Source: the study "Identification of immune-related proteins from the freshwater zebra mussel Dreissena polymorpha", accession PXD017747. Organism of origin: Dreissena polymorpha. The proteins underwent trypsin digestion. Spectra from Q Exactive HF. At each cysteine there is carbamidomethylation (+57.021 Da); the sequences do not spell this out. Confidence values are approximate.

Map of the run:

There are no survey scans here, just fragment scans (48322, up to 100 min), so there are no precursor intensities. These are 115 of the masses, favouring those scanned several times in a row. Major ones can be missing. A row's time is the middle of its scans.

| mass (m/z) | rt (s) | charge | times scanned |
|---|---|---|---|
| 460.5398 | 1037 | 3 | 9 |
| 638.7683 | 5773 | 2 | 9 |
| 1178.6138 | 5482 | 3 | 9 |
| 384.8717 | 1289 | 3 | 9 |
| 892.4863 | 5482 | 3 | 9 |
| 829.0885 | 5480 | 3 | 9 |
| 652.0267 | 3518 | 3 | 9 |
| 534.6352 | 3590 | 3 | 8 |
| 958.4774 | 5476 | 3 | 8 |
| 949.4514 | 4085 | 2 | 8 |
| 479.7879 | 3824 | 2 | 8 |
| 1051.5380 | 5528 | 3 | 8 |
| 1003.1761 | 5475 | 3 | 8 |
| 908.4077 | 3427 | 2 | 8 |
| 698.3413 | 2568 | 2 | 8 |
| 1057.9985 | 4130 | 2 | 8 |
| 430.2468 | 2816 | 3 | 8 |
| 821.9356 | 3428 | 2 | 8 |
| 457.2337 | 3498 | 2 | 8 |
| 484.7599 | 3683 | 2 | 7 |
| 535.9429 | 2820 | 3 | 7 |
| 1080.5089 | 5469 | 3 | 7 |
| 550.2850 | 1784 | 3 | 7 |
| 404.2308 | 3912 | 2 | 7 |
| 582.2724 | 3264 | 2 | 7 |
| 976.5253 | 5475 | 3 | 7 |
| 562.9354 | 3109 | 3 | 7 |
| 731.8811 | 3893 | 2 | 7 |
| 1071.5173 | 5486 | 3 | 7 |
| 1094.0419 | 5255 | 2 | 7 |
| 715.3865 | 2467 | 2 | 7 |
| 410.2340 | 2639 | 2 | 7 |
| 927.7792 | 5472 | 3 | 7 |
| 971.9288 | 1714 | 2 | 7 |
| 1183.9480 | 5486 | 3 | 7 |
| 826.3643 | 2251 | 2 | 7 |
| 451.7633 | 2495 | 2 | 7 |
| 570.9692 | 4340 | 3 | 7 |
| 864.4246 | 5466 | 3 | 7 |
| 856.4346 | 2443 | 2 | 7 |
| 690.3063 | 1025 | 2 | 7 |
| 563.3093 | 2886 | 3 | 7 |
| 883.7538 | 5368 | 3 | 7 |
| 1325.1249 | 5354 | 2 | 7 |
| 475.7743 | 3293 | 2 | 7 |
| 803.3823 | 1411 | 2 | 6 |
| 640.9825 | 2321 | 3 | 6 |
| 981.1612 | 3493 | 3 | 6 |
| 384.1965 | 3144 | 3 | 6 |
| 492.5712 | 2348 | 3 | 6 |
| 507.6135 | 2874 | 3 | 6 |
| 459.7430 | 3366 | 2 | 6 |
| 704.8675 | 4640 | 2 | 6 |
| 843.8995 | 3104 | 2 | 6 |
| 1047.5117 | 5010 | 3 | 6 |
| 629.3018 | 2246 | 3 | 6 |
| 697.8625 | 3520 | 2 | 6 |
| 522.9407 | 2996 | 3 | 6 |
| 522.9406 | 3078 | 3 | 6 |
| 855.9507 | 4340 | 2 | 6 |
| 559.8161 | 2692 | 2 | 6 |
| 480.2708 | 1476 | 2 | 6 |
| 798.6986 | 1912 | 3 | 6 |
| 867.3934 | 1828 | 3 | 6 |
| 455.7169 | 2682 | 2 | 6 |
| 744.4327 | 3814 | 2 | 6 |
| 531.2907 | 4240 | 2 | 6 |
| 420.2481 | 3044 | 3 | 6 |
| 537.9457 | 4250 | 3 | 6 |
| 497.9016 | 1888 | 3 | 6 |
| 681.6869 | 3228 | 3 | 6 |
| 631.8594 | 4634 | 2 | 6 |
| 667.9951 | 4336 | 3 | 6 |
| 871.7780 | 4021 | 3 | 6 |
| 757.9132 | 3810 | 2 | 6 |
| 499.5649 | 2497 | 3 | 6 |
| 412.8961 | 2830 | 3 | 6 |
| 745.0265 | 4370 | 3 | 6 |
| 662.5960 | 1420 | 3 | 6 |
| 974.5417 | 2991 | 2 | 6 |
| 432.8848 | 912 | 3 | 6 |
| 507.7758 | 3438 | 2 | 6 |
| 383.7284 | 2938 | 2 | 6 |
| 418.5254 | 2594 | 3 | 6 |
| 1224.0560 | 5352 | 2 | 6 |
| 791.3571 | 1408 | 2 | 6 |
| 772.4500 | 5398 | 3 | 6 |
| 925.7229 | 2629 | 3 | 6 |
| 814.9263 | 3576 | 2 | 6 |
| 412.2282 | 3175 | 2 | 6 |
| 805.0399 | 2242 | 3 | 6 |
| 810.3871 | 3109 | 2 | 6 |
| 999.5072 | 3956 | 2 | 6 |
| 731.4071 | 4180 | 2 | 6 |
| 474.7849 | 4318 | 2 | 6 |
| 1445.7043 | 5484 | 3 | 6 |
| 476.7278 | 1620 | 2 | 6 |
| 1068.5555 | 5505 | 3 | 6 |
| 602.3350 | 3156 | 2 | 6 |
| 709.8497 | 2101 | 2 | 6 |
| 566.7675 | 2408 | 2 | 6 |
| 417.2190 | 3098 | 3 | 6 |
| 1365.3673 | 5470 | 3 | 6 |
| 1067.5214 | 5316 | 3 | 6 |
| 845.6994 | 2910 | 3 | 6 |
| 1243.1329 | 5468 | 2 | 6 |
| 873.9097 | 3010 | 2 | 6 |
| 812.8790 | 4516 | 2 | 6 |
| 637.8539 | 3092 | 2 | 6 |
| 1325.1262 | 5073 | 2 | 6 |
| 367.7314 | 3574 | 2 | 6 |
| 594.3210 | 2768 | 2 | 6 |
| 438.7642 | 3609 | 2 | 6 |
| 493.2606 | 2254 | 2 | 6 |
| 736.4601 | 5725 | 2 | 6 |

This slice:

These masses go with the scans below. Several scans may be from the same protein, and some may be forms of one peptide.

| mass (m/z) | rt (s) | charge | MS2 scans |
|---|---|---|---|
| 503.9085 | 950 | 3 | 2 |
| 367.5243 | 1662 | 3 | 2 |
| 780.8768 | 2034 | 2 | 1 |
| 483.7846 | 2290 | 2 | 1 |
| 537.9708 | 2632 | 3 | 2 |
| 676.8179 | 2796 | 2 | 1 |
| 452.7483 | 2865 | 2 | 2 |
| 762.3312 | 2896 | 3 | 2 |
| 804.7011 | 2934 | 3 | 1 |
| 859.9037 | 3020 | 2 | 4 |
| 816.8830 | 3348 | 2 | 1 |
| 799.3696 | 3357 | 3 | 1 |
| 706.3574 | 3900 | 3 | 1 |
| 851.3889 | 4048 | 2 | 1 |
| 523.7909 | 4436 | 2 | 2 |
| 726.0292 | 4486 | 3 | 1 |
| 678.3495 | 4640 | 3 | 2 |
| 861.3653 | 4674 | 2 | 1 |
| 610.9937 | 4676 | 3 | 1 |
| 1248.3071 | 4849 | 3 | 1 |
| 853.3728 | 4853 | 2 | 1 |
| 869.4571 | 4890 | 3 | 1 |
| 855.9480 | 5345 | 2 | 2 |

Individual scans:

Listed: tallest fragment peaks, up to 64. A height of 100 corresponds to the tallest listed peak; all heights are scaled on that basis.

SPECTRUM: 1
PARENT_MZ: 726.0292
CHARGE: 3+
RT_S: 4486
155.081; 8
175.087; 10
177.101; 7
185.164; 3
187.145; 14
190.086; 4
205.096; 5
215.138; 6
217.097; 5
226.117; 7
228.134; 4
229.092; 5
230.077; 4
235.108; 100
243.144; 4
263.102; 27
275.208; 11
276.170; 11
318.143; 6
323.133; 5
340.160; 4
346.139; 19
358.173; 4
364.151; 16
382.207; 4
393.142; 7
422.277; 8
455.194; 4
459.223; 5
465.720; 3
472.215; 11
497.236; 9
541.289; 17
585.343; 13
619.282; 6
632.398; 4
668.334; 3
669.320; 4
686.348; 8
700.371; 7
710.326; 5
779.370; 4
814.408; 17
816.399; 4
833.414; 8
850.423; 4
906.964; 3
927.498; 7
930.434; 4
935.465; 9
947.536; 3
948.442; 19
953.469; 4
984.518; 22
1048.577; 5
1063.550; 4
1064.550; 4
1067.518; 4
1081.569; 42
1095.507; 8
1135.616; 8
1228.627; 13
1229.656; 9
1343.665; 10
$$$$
Interpretation: DFTLNNKDFPGLNDYFKK
Match confidence: confident, 99%
Labelled peaks:
275.208: y2
422.277: y3
585.343: y4
700.371: y5
814.408: y6
927.498: y7
984.518: y8
1081.569: y9
541.289: y9++
1228.627: y10
1343.665: y11
850.423: y14++
906.964: y15++
263.102: b2
364.151: b3
833.414: b7
948.442: b8
1095.507: b9
1063.550: y9-H2O
1064.550: y9-NH3
346.139: b3-H2O
459.223: b4-H2O
816.399: b7-NH3
930.434: b8-H2O
465.720: b8-H2O++
235.108: a2
1067.518: a9
155.081: PG internal
187.145: TL-CO internal
215.138: TL internal
228.134: LN internal
229.092: NN internal
230.077: ND internal
243.144: NK internal
276.170: FK internal
358.173: NKD internal
382.207: PGLN internal
393.142: NDY internal
472.215: NNKD internal
497.236: PGLND internal

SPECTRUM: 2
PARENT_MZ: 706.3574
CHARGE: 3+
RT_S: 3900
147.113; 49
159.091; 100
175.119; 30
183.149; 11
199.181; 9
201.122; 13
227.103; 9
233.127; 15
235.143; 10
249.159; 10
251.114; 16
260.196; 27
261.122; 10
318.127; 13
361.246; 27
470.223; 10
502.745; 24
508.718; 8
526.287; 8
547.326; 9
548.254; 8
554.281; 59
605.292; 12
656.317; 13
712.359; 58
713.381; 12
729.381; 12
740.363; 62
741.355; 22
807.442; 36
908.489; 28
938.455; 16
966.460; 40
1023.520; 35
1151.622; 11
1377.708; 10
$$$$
Interpretation: RPWNWPEKDTPYWTLK
Match confidence: confident, 99%
Labelled peaks:
147.113: y1
260.196: y2
361.246: y3
547.326: y4
807.442: y6
908.489: y7
1023.520: y8
1151.622: y9
1377.708: y11
554.281: b4
740.363: b5
966.460: b7
605.292: b9++
526.287: a4
227.103: PE internal
233.127: PY-CO internal
261.122: PY internal
470.223: PEKD internal
548.254: TPYW internal
159.091: imm(W)

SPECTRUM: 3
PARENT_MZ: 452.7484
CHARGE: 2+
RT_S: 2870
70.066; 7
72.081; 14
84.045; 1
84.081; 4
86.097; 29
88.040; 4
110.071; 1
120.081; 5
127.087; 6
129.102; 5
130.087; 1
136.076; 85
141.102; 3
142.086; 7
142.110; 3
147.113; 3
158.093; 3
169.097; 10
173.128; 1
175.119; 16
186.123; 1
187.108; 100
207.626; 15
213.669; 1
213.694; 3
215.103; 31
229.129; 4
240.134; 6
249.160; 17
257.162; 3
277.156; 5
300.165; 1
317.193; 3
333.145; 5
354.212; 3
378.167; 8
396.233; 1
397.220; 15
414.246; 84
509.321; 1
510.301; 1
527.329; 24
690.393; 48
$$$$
Interpretation: DVYLPAAR
Match confidence: confident, 99%
Labelled peaks:
175.119: y1
317.193: y3
414.246: y4
207.626: y4++
527.329: y5
690.393: y6
215.103: b2
378.167: b3
158.093: y1-NH3
229.129: y2-NH3
300.165: y3-NH3
396.233: y4-H2O
397.220: y4-NH3
510.301: y5-NH3
88.040: a1
187.108: a2
141.102: PA-CO internal
169.097: PA internal
240.134: PAA internal
249.160: YL-CO internal
277.156: YL internal
70.066: imm(P)
72.081: imm(V)
86.097: imm(L/I)
136.076: imm(Y)

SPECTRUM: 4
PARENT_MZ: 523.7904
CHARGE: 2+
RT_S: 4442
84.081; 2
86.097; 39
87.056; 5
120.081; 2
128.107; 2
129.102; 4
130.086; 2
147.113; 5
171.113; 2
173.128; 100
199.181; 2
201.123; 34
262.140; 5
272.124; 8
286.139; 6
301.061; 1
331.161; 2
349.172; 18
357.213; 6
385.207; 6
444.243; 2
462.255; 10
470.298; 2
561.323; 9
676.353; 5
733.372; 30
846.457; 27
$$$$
Interpretation: SLLGDVLSDK
Match confidence: confident, 99%
Labelled peaks:
147.113: y1
262.140: y2
349.172: y3
462.255: y4
561.323: y5
676.353: y6
733.372: y7
846.457: y8
201.123: b2
129.102: y1-H2O
130.086: y1-NH3
331.161: y3-H2O
444.243: y4-H2O
173.128: a2
171.113: LG internal
272.124: GDV internal
286.139: LGD internal
385.207: LGDV internal
84.081: imm(K-NH3)
86.097: imm(L/I)

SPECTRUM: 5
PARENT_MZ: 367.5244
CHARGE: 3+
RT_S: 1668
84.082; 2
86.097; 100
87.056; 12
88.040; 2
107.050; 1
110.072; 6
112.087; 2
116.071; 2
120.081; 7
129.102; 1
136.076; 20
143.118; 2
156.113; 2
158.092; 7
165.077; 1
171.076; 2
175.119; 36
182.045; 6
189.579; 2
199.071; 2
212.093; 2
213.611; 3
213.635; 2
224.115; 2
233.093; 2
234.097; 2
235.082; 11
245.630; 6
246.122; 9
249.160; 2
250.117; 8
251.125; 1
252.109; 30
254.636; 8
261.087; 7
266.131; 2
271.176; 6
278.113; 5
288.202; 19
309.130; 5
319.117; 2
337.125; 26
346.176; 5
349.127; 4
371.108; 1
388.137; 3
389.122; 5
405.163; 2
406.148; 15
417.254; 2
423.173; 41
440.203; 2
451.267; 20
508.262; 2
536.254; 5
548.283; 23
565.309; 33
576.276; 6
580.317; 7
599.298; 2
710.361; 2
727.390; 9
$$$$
Interpretation: NHNGINYLR
Match confidence: confident, 99%
Labelled peaks:
175.119: y1
288.202: y2
451.267: y3
565.309: y4
252.109: b2
423.173: b4
212.093: b4++
536.254: b5
158.092: y1-NH3
271.176: y2-NH3
548.283: y4-NH3
234.097: b2-H2O
235.082: b2-NH3
349.127: b3-NH3
405.163: b4-H2O
406.148: b4-NH3
87.056: a1
224.115: a2
508.262: a5
250.117: NY-CO internal
278.113: NY internal
309.130: HNG internal
86.097: imm(L/I)
110.072: imm(H)
112.087: imm(R-NH3)
136.076: imm(Y)

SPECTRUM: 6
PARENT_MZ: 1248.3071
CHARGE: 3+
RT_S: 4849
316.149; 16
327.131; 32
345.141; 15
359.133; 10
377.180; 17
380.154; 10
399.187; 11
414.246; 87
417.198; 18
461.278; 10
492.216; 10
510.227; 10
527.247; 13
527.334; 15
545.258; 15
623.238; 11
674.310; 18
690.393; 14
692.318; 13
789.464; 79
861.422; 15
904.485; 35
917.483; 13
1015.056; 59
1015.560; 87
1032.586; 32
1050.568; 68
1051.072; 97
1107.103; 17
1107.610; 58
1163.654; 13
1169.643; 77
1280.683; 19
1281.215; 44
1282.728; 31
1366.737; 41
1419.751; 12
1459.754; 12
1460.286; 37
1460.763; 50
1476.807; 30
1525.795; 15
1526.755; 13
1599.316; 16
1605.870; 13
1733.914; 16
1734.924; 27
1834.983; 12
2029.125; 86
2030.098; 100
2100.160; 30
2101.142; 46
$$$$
Interpretation: SIDTQFMWGDSFLIAPVVEQGHLHKDVYLPAAR at M+2
Match confidence: probable, 85%
Competing matches: SIDTQFMWGDSFLIAPVVEQ[+0.9840]GHLHKDVYLPAAR at M+1 [unlikely, 10%]
Labelled peaks (top candidate):
414.246: y4
527.334: y5
690.393: y6
789.464: y7
904.485: y8
1032.586: y9
1169.643: y10
1282.728: y11
1476.807: y13
1733.914: y15
2029.125: y18
1015.056: y18++
2100.160: y19
1050.568: y19++
1107.103: y20++
1163.654: y21++
1280.683: y23++
1366.737: y25++
1459.754: y26++
316.149: b3
417.198: b4
545.258: b5
692.318: b6
1015.560: y9-NH3
399.187: b4-H2O
527.247: b5-H2O
674.310: b6-H2O
327.131: DTQ-H2O internal
345.141: DTQ internal
359.133: WGD internal
377.180: TQF internal
461.278: SFLI internal
1051.072: y19++ isotope
1107.610: y20++ isotope
1734.924: y15 isotope

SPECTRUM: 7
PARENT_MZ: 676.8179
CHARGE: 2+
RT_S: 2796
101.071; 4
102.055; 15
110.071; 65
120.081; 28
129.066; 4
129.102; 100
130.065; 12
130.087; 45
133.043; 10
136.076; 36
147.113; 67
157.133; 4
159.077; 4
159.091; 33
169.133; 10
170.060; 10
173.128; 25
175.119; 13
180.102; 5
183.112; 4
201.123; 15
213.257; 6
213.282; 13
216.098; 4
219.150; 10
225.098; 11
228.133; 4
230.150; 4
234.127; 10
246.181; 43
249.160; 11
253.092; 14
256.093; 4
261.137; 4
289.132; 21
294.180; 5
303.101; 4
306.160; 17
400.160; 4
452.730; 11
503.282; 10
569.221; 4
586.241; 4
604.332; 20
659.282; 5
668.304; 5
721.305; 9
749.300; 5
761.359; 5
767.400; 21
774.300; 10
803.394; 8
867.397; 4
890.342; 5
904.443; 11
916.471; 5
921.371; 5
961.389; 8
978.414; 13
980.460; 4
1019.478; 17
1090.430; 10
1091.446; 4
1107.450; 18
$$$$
Interpretation: WFDHYTGAEVK
Match confidence: confident, 99%
Labelled peaks:
147.113: y1
246.181: y2
503.282: y5
604.332: y6
767.400: y7
904.443: y8
452.730: y8++
1019.478: y9
586.241: b4
749.300: b5
978.414: b8
1107.450: b9
129.102: y1-H2O
130.087: y1-NH3
306.160: a2
721.305: a5
668.304: parent-NH3++
101.071: GA-CO internal
129.066: GA internal
159.077: TG internal
225.098: DH-CO internal
253.092: DH internal
400.160: FDH internal
102.055: imm(E)
110.071: imm(H)
120.081: imm(F)
136.076: imm(Y)
159.091: imm(W)

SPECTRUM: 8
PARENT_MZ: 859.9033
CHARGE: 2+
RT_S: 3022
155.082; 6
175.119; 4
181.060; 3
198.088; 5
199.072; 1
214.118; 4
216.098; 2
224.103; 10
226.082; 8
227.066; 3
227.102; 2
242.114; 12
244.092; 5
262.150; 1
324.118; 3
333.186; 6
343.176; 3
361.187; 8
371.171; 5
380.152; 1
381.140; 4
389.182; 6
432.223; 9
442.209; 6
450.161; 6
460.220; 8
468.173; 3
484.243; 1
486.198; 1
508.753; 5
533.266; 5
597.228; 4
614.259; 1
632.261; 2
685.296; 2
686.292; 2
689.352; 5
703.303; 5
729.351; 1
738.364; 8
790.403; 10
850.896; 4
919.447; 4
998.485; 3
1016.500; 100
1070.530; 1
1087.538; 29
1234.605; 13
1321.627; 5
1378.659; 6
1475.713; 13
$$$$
Interpretation: QDPGSFAPETGVAEASR
Match confidence: confident, 99%
Labelled peaks:
175.119: y1
262.150: y2
333.186: y3
533.266: y5
689.352: y7
790.403: y8
919.447: y9
460.220: y9++
1016.500: y10
508.753: y10++
1087.538: y11
1234.605: y12
1321.627: y13
1378.659: y14
1475.713: y15
738.364: y15++
244.092: b2
632.261: b6
703.303: b7
998.485: y10-H2O
729.351: y15-H2O++
226.082: b2-H2O
227.066: b2-NH3
324.118: b3-NH3
380.152: b4-H2O
381.140: b4-NH3
468.173: b5-NH3
614.259: b6-H2O
685.296: b7-H2O
216.098: a2
850.896: parent-H2O++
155.082: PG internal
224.103: PGS-H2O internal
227.102: PE internal
242.114: PGS internal
389.182: PGSF internal

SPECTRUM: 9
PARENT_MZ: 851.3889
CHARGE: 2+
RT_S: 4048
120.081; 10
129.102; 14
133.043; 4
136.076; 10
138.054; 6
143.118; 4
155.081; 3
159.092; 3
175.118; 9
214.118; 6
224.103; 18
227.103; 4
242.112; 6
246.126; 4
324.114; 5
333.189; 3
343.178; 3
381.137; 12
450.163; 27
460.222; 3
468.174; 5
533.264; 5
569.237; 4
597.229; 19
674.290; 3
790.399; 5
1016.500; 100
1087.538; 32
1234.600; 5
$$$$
Compared with scan 8, this peptide measures about 17.03 Da lighter. Shared peaks include scan 8's y1, y3, y5, y8, y9++, y10, y11 and y12.
Interpretation: [-17.0265]-QDPGSFAPETGVAEASR
Match confidence: confident, 99%
Labelled peaks:
175.118: y1
333.189: y3
533.264: y5
790.399: y8
460.222: y9++
1016.500: y10
1087.538: y11
1234.600: y12
324.114: b3
381.137: b4
468.174: b5
450.163: b5-H2O
597.229: b6-H2O
155.081: PG internal
224.103: PGS-H2O internal
227.103: PE internal
242.112: PGS internal
120.081: imm(F)

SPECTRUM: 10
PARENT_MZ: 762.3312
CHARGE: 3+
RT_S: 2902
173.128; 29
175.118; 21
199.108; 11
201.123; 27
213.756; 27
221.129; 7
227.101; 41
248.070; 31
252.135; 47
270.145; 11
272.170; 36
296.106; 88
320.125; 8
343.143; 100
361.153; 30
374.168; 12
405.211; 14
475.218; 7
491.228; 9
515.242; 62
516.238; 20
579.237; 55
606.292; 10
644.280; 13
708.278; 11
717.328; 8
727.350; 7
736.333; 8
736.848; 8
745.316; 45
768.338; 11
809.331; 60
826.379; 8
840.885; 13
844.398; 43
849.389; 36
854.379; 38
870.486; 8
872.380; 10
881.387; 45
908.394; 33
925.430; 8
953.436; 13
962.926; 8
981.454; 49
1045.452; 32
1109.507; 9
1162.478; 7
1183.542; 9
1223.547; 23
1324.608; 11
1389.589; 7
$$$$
Interpretation: LSCYPEFTNQHVTEPM[+15.9949]CR
Match confidence: confident, 99%
Labelled peaks:
175.118: y1
579.237: y4
708.278: y5
809.331: y6
908.394: y7
1045.452: y8
644.280: y10++
768.338: y12++
881.387: y14++
962.926: y15++
201.123: b2
361.153: b3
515.242: y4-CH4SO
844.398: y7-CH4SO
981.454: y8-CH4SO
1109.507: y9-CH4SO
1324.608: y11-CH4SO
849.389: y14-CH4SO++
872.380: y14-H2O++
343.143: b3-H2O
173.128: a2
374.168: PEF internal
475.218: PEFT internal

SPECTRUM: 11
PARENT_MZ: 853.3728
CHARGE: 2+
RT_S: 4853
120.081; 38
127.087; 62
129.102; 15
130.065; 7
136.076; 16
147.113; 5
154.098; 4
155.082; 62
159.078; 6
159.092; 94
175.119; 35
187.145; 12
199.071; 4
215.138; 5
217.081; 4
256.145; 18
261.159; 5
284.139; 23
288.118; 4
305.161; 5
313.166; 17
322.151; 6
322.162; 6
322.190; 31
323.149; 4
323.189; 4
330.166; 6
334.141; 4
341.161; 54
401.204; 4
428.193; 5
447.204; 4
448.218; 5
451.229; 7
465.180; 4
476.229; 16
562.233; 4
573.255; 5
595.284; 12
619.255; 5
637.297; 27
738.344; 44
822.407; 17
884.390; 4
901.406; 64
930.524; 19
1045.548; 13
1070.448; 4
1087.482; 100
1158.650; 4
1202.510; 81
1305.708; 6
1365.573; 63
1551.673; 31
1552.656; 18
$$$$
Interpretation: GPWYDWYTGEEFR
Match confidence: probable, 90%
Labelled peaks:
175.119: y1
322.190: y2
451.229: y3
637.297: y5
738.344: y6
901.406: y7
1087.482: y8
1202.510: y9
1365.573: y10
1551.673: y11
155.082: b2
341.161: b3
619.255: b5
305.161: y2-NH3
884.390: y7-NH3
1070.448: y8-NH3
323.149: b3-H2O
127.087: a2
313.166: a3
159.078: TG internal
256.145: PW-CO internal
284.139: PW internal
288.118: TGE internal
447.204: PWY internal
465.180: WYD internal
562.233: PWYD internal
120.081: imm(F)
136.076: imm(Y)
159.092: imm(W)

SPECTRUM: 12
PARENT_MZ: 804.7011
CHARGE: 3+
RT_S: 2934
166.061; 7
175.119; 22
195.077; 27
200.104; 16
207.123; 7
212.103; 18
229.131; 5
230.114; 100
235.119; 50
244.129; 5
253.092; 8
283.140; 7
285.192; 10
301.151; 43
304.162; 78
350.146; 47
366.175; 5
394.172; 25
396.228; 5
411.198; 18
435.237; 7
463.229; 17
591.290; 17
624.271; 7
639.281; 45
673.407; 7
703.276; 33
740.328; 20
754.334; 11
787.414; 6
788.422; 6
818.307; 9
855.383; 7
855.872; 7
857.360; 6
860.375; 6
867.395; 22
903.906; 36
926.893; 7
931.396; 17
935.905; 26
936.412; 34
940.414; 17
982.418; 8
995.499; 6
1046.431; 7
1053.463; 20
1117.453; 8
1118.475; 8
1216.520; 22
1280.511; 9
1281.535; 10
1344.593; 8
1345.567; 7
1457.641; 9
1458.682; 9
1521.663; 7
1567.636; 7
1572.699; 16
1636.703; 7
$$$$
Interpretation: TQAAGIPHDIQYADIDHM[+15.9949]DER
Match confidence: confident, 99%
Labelled peaks:
175.119: y1
304.162: y2
703.276: y5
818.307: y6
931.396: y7
1046.431: y8
1117.453: y9
1280.511: y10
1521.663: y12
1636.703: y13
935.905: y15++
230.114: b2
301.151: b3
639.281: y5-CH4SO
867.395: y7-CH4SO
982.418: y8-CH4SO
1053.463: y9-CH4SO
1216.520: y10-CH4SO
1572.699: y13-CH4SO
903.906: y15-CH4SO++
926.893: y15-H2O++
212.103: b2-H2O
283.140: b3-H2O
411.198: b5-H2O
200.104: AAG internal
350.146: PHD internal
366.175: HDI internal
463.229: IPHD internal
591.290: PHDIQ internal
936.412: y15++ isotope

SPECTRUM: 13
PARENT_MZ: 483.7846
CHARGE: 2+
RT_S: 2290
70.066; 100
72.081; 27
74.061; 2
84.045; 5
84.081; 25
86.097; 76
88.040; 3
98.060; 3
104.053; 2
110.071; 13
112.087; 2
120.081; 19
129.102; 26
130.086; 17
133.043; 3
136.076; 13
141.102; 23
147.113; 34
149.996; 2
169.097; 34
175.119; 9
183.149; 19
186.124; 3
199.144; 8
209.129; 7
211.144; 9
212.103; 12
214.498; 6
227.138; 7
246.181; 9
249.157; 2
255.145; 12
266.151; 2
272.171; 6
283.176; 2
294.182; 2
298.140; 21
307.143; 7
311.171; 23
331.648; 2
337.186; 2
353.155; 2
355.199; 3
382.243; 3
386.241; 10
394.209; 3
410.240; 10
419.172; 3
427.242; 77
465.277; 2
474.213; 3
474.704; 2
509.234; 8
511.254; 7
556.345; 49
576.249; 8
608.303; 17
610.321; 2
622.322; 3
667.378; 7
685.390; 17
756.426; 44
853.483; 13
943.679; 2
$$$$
Interpretation: LPAEPNVVK
Match confidence: confident, 99%
Labelled peaks:
147.113: y1
246.181: y2
556.345: y5
685.390: y6
756.426: y7
853.483: y8
427.242: y8++
211.144: b2
622.322: b6
129.102: y1-H2O
130.086: y1-NH3
667.378: y6-H2O
183.149: a2
141.102: PA-CO internal
169.097: PA internal
199.144: VV internal
212.103: PN internal
298.140: PAE internal
311.171: PNV internal
410.240: PNVV internal
509.234: PAEPN internal
608.303: PAEPNV internal
70.066: imm(P)
72.081: imm(V)
84.045: imm(E-H2O)
84.081: imm(K-NH3)
86.097: imm(L/I)

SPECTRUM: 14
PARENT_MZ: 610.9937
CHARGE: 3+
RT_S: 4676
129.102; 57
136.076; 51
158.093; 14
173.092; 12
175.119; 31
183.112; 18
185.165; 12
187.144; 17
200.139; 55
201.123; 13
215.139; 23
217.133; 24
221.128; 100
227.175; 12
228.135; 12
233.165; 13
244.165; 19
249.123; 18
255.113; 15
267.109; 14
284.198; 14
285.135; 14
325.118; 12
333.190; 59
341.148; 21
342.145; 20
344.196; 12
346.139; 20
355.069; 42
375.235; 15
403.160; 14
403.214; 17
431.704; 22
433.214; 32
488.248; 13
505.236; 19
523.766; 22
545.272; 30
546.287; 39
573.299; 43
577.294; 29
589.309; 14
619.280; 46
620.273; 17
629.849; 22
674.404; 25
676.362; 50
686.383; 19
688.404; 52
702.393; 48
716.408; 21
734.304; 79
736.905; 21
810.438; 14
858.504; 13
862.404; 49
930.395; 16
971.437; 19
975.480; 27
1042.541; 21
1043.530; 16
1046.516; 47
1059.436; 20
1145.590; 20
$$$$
Interpretation: NPFTLLVALKDSENGGR
Match confidence: confident, 99%
Labelled peaks:
175.119: y1
619.280: y6
734.304: y7
862.404: y8
431.704: y8++
975.480: y9
488.248: y9++
1046.516: y10
523.766: y10++
1145.590: y11
629.849: y12++
736.905: y14++
810.438: y15++
573.299: b5
686.383: b6
158.093: y1-NH3
342.145: b3-NH3
284.198: LVA internal
Likely interfering peptide: NLFLFHEFYDGDTGR/3 at m/z 610.95, with b2 228.135, y3 333.190, y5 505.236, y8 930.395, y9 1059.436

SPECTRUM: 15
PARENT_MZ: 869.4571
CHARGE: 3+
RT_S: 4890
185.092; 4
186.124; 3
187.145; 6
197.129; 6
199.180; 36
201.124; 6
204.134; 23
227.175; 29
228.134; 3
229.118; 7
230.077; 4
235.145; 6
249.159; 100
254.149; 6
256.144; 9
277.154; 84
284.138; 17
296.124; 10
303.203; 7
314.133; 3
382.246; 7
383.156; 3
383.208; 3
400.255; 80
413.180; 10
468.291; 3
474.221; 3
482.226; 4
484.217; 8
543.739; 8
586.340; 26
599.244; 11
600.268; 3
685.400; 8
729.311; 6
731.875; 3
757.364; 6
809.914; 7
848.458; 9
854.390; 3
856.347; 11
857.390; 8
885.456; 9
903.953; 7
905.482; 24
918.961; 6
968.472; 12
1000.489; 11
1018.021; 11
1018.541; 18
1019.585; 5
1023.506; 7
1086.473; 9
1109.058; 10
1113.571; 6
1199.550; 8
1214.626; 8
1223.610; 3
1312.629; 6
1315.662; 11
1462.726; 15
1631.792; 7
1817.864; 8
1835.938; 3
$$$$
Interpretation: LYIPSESVNDKNDILGYVWPVGK
Match confidence: probable, 90%
Labelled peaks:
204.134: y2
303.203: y3
400.255: y4
586.340: y5
685.400: y6
848.458: y7
905.482: y8
1109.058: y20++
277.154: b2
186.124: y2-H2O
382.246: y4-H2O
249.159: a2
185.092: PS internal
197.129: PV internal
199.180: IL-CO internal
201.124: DI-CO internal
227.175: IL internal
229.118: DI internal
230.077: ND internal
254.149: PVG internal
256.144: WP-CO internal
284.138: WP internal
296.124: PSE-H2O internal
314.133: PSE internal
383.208: VWP internal

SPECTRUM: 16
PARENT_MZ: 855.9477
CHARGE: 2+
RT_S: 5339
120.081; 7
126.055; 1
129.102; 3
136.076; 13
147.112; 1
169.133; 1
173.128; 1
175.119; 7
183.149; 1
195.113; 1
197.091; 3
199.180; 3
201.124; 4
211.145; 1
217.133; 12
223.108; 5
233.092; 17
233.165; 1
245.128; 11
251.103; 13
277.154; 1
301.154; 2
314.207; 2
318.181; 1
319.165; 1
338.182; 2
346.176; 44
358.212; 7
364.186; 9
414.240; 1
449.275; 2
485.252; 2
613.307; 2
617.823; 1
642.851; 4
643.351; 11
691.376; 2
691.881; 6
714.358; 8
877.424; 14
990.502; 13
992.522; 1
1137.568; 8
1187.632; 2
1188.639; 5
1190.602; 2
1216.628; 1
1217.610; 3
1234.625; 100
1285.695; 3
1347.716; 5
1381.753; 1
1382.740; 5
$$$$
Interpretation: YSLLPFLYTQFYR
Match confidence: confident, 99%
Labelled peaks:
175.119: y1
338.182: y2
485.252: y3
613.307: y4
714.358: y5
877.424: y6
990.502: y7
1137.568: y8
1234.625: y9
617.823: y9++
1347.716: y10
251.103: b2
364.186: b3
1216.628: y9-H2O
1217.610: y9-NH3
233.092: b2-H2O
346.176: b3-H2O
223.108: a2
173.128: SL-CO internal
183.149: LP-CO internal
201.124: SL internal
211.145: LP internal
217.133: PF-CO internal
245.128: PF internal
277.154: LY internal
314.207: SLL internal
358.212: LPF internal
120.081: imm(F)
136.076: imm(Y)

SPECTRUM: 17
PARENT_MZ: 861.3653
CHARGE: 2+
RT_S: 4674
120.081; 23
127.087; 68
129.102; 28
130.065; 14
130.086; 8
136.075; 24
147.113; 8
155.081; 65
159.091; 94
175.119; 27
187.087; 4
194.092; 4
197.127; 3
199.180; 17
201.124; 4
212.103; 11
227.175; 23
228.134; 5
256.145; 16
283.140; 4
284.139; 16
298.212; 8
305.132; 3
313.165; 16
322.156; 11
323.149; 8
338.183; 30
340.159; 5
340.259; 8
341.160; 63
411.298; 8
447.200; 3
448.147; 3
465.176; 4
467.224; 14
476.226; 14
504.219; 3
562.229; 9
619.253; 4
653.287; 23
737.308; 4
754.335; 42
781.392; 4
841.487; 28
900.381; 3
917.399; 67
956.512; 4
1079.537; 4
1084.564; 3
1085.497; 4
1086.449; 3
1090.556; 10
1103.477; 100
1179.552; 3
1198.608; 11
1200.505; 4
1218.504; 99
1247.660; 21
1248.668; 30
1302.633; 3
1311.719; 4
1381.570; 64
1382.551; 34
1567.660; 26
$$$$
Interpretation: unassigned

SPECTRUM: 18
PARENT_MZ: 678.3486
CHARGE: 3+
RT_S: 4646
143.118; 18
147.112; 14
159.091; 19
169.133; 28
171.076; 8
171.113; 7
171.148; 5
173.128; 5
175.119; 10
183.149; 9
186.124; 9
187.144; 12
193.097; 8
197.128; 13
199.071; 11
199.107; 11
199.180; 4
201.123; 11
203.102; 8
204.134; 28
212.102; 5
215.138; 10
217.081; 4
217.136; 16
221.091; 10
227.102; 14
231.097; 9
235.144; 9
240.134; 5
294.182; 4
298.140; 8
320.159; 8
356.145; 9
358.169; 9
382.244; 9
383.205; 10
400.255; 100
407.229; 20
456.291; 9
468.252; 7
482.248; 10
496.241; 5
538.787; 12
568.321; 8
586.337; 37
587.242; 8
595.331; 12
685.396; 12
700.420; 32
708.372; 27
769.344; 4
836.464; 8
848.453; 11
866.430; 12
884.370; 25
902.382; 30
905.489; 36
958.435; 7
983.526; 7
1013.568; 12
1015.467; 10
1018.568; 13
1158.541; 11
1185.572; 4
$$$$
Compared with scan 15, this peptide measures about 573.33 Da lighter. Shared peaks include scan 15's y2, y4, y5, y6, y7 and y8.
Interpretation: ESVNDKNDILGYVWPVGK
Match confidence: confident, 99%
Labelled peaks:
147.112: y1
204.134: y2
400.255: y4
586.337: y5
685.396: y6
848.453: y7
905.489: y8
1018.568: y9
217.081: b2
902.382: b8
1015.467: b9
1185.572: b11
186.124: y2-H2O
382.244: y4-H2O
199.071: b2-H2O
298.140: b3-H2O
769.344: b7-H2O
884.370: b8-H2O
143.118: LG-CO internal
169.133: PV-CO internal
171.113: LG internal
193.097: GY-CO internal
197.128: PV internal
221.091: GY internal
320.159: GYV internal
358.169: NDK internal
383.205: VWP internal
159.091: imm(W)

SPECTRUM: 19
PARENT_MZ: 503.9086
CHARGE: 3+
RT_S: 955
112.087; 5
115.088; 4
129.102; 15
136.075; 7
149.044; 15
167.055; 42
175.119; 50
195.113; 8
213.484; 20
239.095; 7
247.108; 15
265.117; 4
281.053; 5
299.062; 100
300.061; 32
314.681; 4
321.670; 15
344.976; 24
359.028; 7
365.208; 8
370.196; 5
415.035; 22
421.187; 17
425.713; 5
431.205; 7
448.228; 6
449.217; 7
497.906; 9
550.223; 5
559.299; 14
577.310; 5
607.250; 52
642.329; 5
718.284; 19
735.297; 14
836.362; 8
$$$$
Interpretation: EYRKPTQGEMDR
Match confidence: confident, 99%
Labelled peaks:
175.119: y1
421.187: y3
550.223: y4
607.250: y5
735.297: y6
836.362: y7
449.217: b3
577.310: b4
718.284: y6-NH3
431.205: b3-H2O
559.299: b4-H2O
265.117: a2
497.906: parent-H2O+++
112.087: imm(R-NH3)
136.075: imm(Y)

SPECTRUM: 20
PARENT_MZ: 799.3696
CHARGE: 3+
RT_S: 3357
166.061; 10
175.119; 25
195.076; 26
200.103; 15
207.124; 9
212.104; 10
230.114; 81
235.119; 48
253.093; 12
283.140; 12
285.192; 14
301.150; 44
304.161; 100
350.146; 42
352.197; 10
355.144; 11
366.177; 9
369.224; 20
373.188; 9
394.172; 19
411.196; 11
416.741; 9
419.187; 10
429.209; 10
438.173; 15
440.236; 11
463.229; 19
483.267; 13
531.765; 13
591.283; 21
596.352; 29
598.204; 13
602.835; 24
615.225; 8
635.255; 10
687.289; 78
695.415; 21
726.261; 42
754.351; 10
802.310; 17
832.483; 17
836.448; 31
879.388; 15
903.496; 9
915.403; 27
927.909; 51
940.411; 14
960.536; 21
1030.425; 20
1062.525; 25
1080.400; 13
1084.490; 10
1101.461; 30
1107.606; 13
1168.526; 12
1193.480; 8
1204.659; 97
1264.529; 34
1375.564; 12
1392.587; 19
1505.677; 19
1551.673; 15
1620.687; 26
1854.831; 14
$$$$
Relative to scan 12, the neutral mass is about 15.99 Da lighter. Recurring here: scan 12's b2, b3, y1 and y2. Shifted by that mass: that scan's y5 to 687.289, y6 to 802.310, y7 to 915.403, y8 to 1030.425, y9 to 1101.461.
Interpretation: TQAAGIPHDIQYADIDHMDER
Match confidence: confident, 99%
Labelled peaks:
175.119: y1
304.161: y2
419.187: y3
687.289: y5
802.310: y6
915.403: y7
1030.425: y8
1101.461: y9
1264.529: y10
1392.587: y11
1505.677: y12
1620.687: y13
879.388: y14++
927.909: y15++
230.114: b2
301.150: b3
429.209: b5
1375.564: y11-NH3
212.104: b2-H2O
283.140: b3-H2O
411.196: b5-H2O
200.103: QA internal
207.124: PH-CO internal
235.119: PH internal
253.093: HD internal
350.146: PHD internal
366.177: HDI internal
463.229: IPHD internal
754.351: PHDIQY internal

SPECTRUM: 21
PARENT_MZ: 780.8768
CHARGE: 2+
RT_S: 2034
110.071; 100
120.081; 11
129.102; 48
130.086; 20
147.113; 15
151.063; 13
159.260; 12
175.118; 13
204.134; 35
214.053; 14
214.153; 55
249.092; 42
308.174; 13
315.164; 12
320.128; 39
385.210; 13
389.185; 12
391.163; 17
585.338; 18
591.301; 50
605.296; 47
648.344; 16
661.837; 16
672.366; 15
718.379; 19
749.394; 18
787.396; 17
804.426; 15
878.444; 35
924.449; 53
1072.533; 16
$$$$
Interpretation: TM[+15.9949]AAFVHDSPNNLK
Match confidence: confident, 99%
Labelled peaks:
147.113: y1
585.338: y5
672.366: y6
787.396: y7
924.449: y8
249.092: b2
320.128: b3
391.163: b4
129.102: y1-H2O
130.086: y1-NH3
110.071: imm(H)
120.081: imm(F)

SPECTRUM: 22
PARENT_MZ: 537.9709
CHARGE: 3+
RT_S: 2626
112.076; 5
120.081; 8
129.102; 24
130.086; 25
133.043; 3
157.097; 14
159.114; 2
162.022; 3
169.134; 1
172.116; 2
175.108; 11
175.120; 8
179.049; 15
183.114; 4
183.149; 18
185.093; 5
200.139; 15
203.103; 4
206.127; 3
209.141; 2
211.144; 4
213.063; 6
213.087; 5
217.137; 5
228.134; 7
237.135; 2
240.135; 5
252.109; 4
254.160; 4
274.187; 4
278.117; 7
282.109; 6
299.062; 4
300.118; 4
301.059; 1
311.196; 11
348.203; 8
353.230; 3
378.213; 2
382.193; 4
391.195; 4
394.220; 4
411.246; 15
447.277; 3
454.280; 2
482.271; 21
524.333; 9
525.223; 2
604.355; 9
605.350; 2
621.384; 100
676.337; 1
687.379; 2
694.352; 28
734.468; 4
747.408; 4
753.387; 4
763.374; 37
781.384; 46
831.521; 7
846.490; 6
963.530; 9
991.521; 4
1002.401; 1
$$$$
Interpretation: RPVEPDSPIPLHVR
Match confidence: confident, 99%
Labelled peaks:
175.120: y1
274.187: y2
411.246: y3
206.127: y3++
524.333: y4
621.384: y5
311.196: y5++
734.468: y6
831.521: y7
254.160: b2
353.230: b3
482.271: b4
694.352: b6
781.384: b7
391.195: b7++
991.521: b9
394.220: y3-NH3
604.355: y5-NH3
237.135: b2-NH3
676.337: b6-H2O
763.374: b7-H2O
382.193: b7-H2O++
454.280: a4
753.387: a7
963.530: a9
157.097: SP-CO internal
183.149: PI-CO internal
185.093: SP internal
211.144: PI internal
213.087: PD internal
282.109: PDS-H2O internal
300.118: PDS internal
348.203: PLH internal

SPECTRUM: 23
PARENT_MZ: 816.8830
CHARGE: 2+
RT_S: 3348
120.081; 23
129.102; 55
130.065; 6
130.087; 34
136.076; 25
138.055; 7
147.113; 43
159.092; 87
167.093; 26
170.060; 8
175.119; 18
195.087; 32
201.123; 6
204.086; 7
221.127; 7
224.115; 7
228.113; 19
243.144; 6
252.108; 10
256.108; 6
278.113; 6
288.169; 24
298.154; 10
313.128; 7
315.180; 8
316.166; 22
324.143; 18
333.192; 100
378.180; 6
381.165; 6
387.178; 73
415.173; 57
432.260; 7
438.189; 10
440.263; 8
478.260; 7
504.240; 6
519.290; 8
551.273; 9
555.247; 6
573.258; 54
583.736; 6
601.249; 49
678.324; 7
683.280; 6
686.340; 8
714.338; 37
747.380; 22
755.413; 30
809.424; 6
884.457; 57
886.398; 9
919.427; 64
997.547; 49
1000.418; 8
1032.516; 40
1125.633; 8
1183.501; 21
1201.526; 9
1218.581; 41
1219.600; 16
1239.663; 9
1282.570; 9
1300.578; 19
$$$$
Interpretation: YGGHWLGDNNSVWK
Match confidence: confident, 99%
Labelled peaks:
147.113: y1
333.192: y2
432.260: y3
519.290: y4
747.380: y6
919.427: y8
1032.516: y9
1218.581: y10
678.324: y11++
278.113: b3
415.173: b4
601.249: b5
714.338: b6
886.398: b8
1000.418: b9
1201.526: b11
1300.578: b12
129.102: y1-H2O
130.087: y1-NH3
315.180: y2-H2O
316.166: y2-NH3
1183.501: b11-H2O
1282.570: b12-H2O
387.178: a4
573.258: a5
686.340: a6
167.093: GH-CO internal
195.087: GH internal
252.108: GGH internal
324.143: HW internal
381.165: GHW internal
438.189: GGHW internal
136.076: imm(Y)
159.092: imm(W)

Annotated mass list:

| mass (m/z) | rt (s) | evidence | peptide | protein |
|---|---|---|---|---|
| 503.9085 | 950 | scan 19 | EYRKPTQGEMDR | Maltase (A0A9D3Y8W0) |
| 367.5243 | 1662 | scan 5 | NHNGINYLR | Maltase (A0A9D3Y8W0) |
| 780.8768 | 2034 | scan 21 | TM[+15.9949]AAFVHDSPNNLK | Maltase (A0A9D3Y8W0) |
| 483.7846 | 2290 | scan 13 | LPAEPNVVK | Maltase (A0A9D3Y8W0) |
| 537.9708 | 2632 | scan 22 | RPVEPDSPIPLHVR | Maltase (A0A9D3Y8W0) |
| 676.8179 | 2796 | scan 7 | WFDHYTGAEVK | Maltase (A0A9D3Y8W0) |
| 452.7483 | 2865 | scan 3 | DVYLPAAR | Maltase (A0A9D3Y8W0) |
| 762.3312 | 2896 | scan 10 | LSCYPEFTNQHVTEPM[+15.9949]CR | Maltase (A0A9D3Y8W0) |
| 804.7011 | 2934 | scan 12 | TQAAGIPHDIQYADIDHM[+15.9949]DER | Maltase (A0A9D3Y8W0) |
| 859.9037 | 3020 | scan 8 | QDPGSFAPETGVAEASR | Maltase (A0A9D3Y8W0) |
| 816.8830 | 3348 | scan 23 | YGGHWLGDNNSVWK | Maltase (A0A9D3Y8W0) |
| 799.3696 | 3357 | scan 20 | TQAAGIPHDIQYADIDHMDER | Maltase (A0A9D3Y8W0) |
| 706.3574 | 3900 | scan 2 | RPWNWPEKDTPYWTLK | Maltase (A0A9D3Y8W0) |
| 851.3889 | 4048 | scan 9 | [-17.0265]-QDPGSFAPETGVAEASR | Maltase (A0A9D3Y8W0) |
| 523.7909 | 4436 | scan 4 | SLLGDVLSDK | Maltase (A0A9D3Y8W0) |
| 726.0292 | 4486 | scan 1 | DFTLNNKDFPGLNDYFKK | Maltase (A0A9D3Y8W0) |
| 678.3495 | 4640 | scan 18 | ESVNDKNDILGYVWPVGK | Maltase (A0A9D3Y8W0) |
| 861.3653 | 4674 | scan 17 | not assigned | - |
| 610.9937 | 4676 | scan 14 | NPFTLLVALKDSENGGR | Maltase (A0A9D3Y8W0) |
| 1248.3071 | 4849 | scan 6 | SIDTQFMWGDSFLIAPVVEQGHLHKDVYLPAAR at M+2 | Maltase (A0A9D3Y8W0) |
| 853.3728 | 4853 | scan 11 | GPWYDWYTGEEFR | Maltase (A0A9D3Y8W0) |
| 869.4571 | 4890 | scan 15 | LYIPSESVNDKNDILGYVWPVGK | Maltase (A0A9D3Y8W0) |
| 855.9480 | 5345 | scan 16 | YSLLPFLYTQFYR | Maltase (A0A9D3Y8W0) |

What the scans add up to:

- Scans 1, 2, 3, 4, 5, 6, 7, 8, 9, 10, 11, 12, 13, 14, 15, 16, 18, 19, 20, 21, 22 and 23: 20 peptides of Maltase (DPMN_083432, A0A9D3Y8W0). These scans cover residues 1353-1370, 1412-1434, 1512-1525, 1587-1600, 1651-1676, 1750-1762, 1769-1782, 1802-1818, 1925-1954, 1988-1996, 2248-2268, 2399-2414, 2431-2440, 2590-2602 and 2626-2669 of its 2752 residues.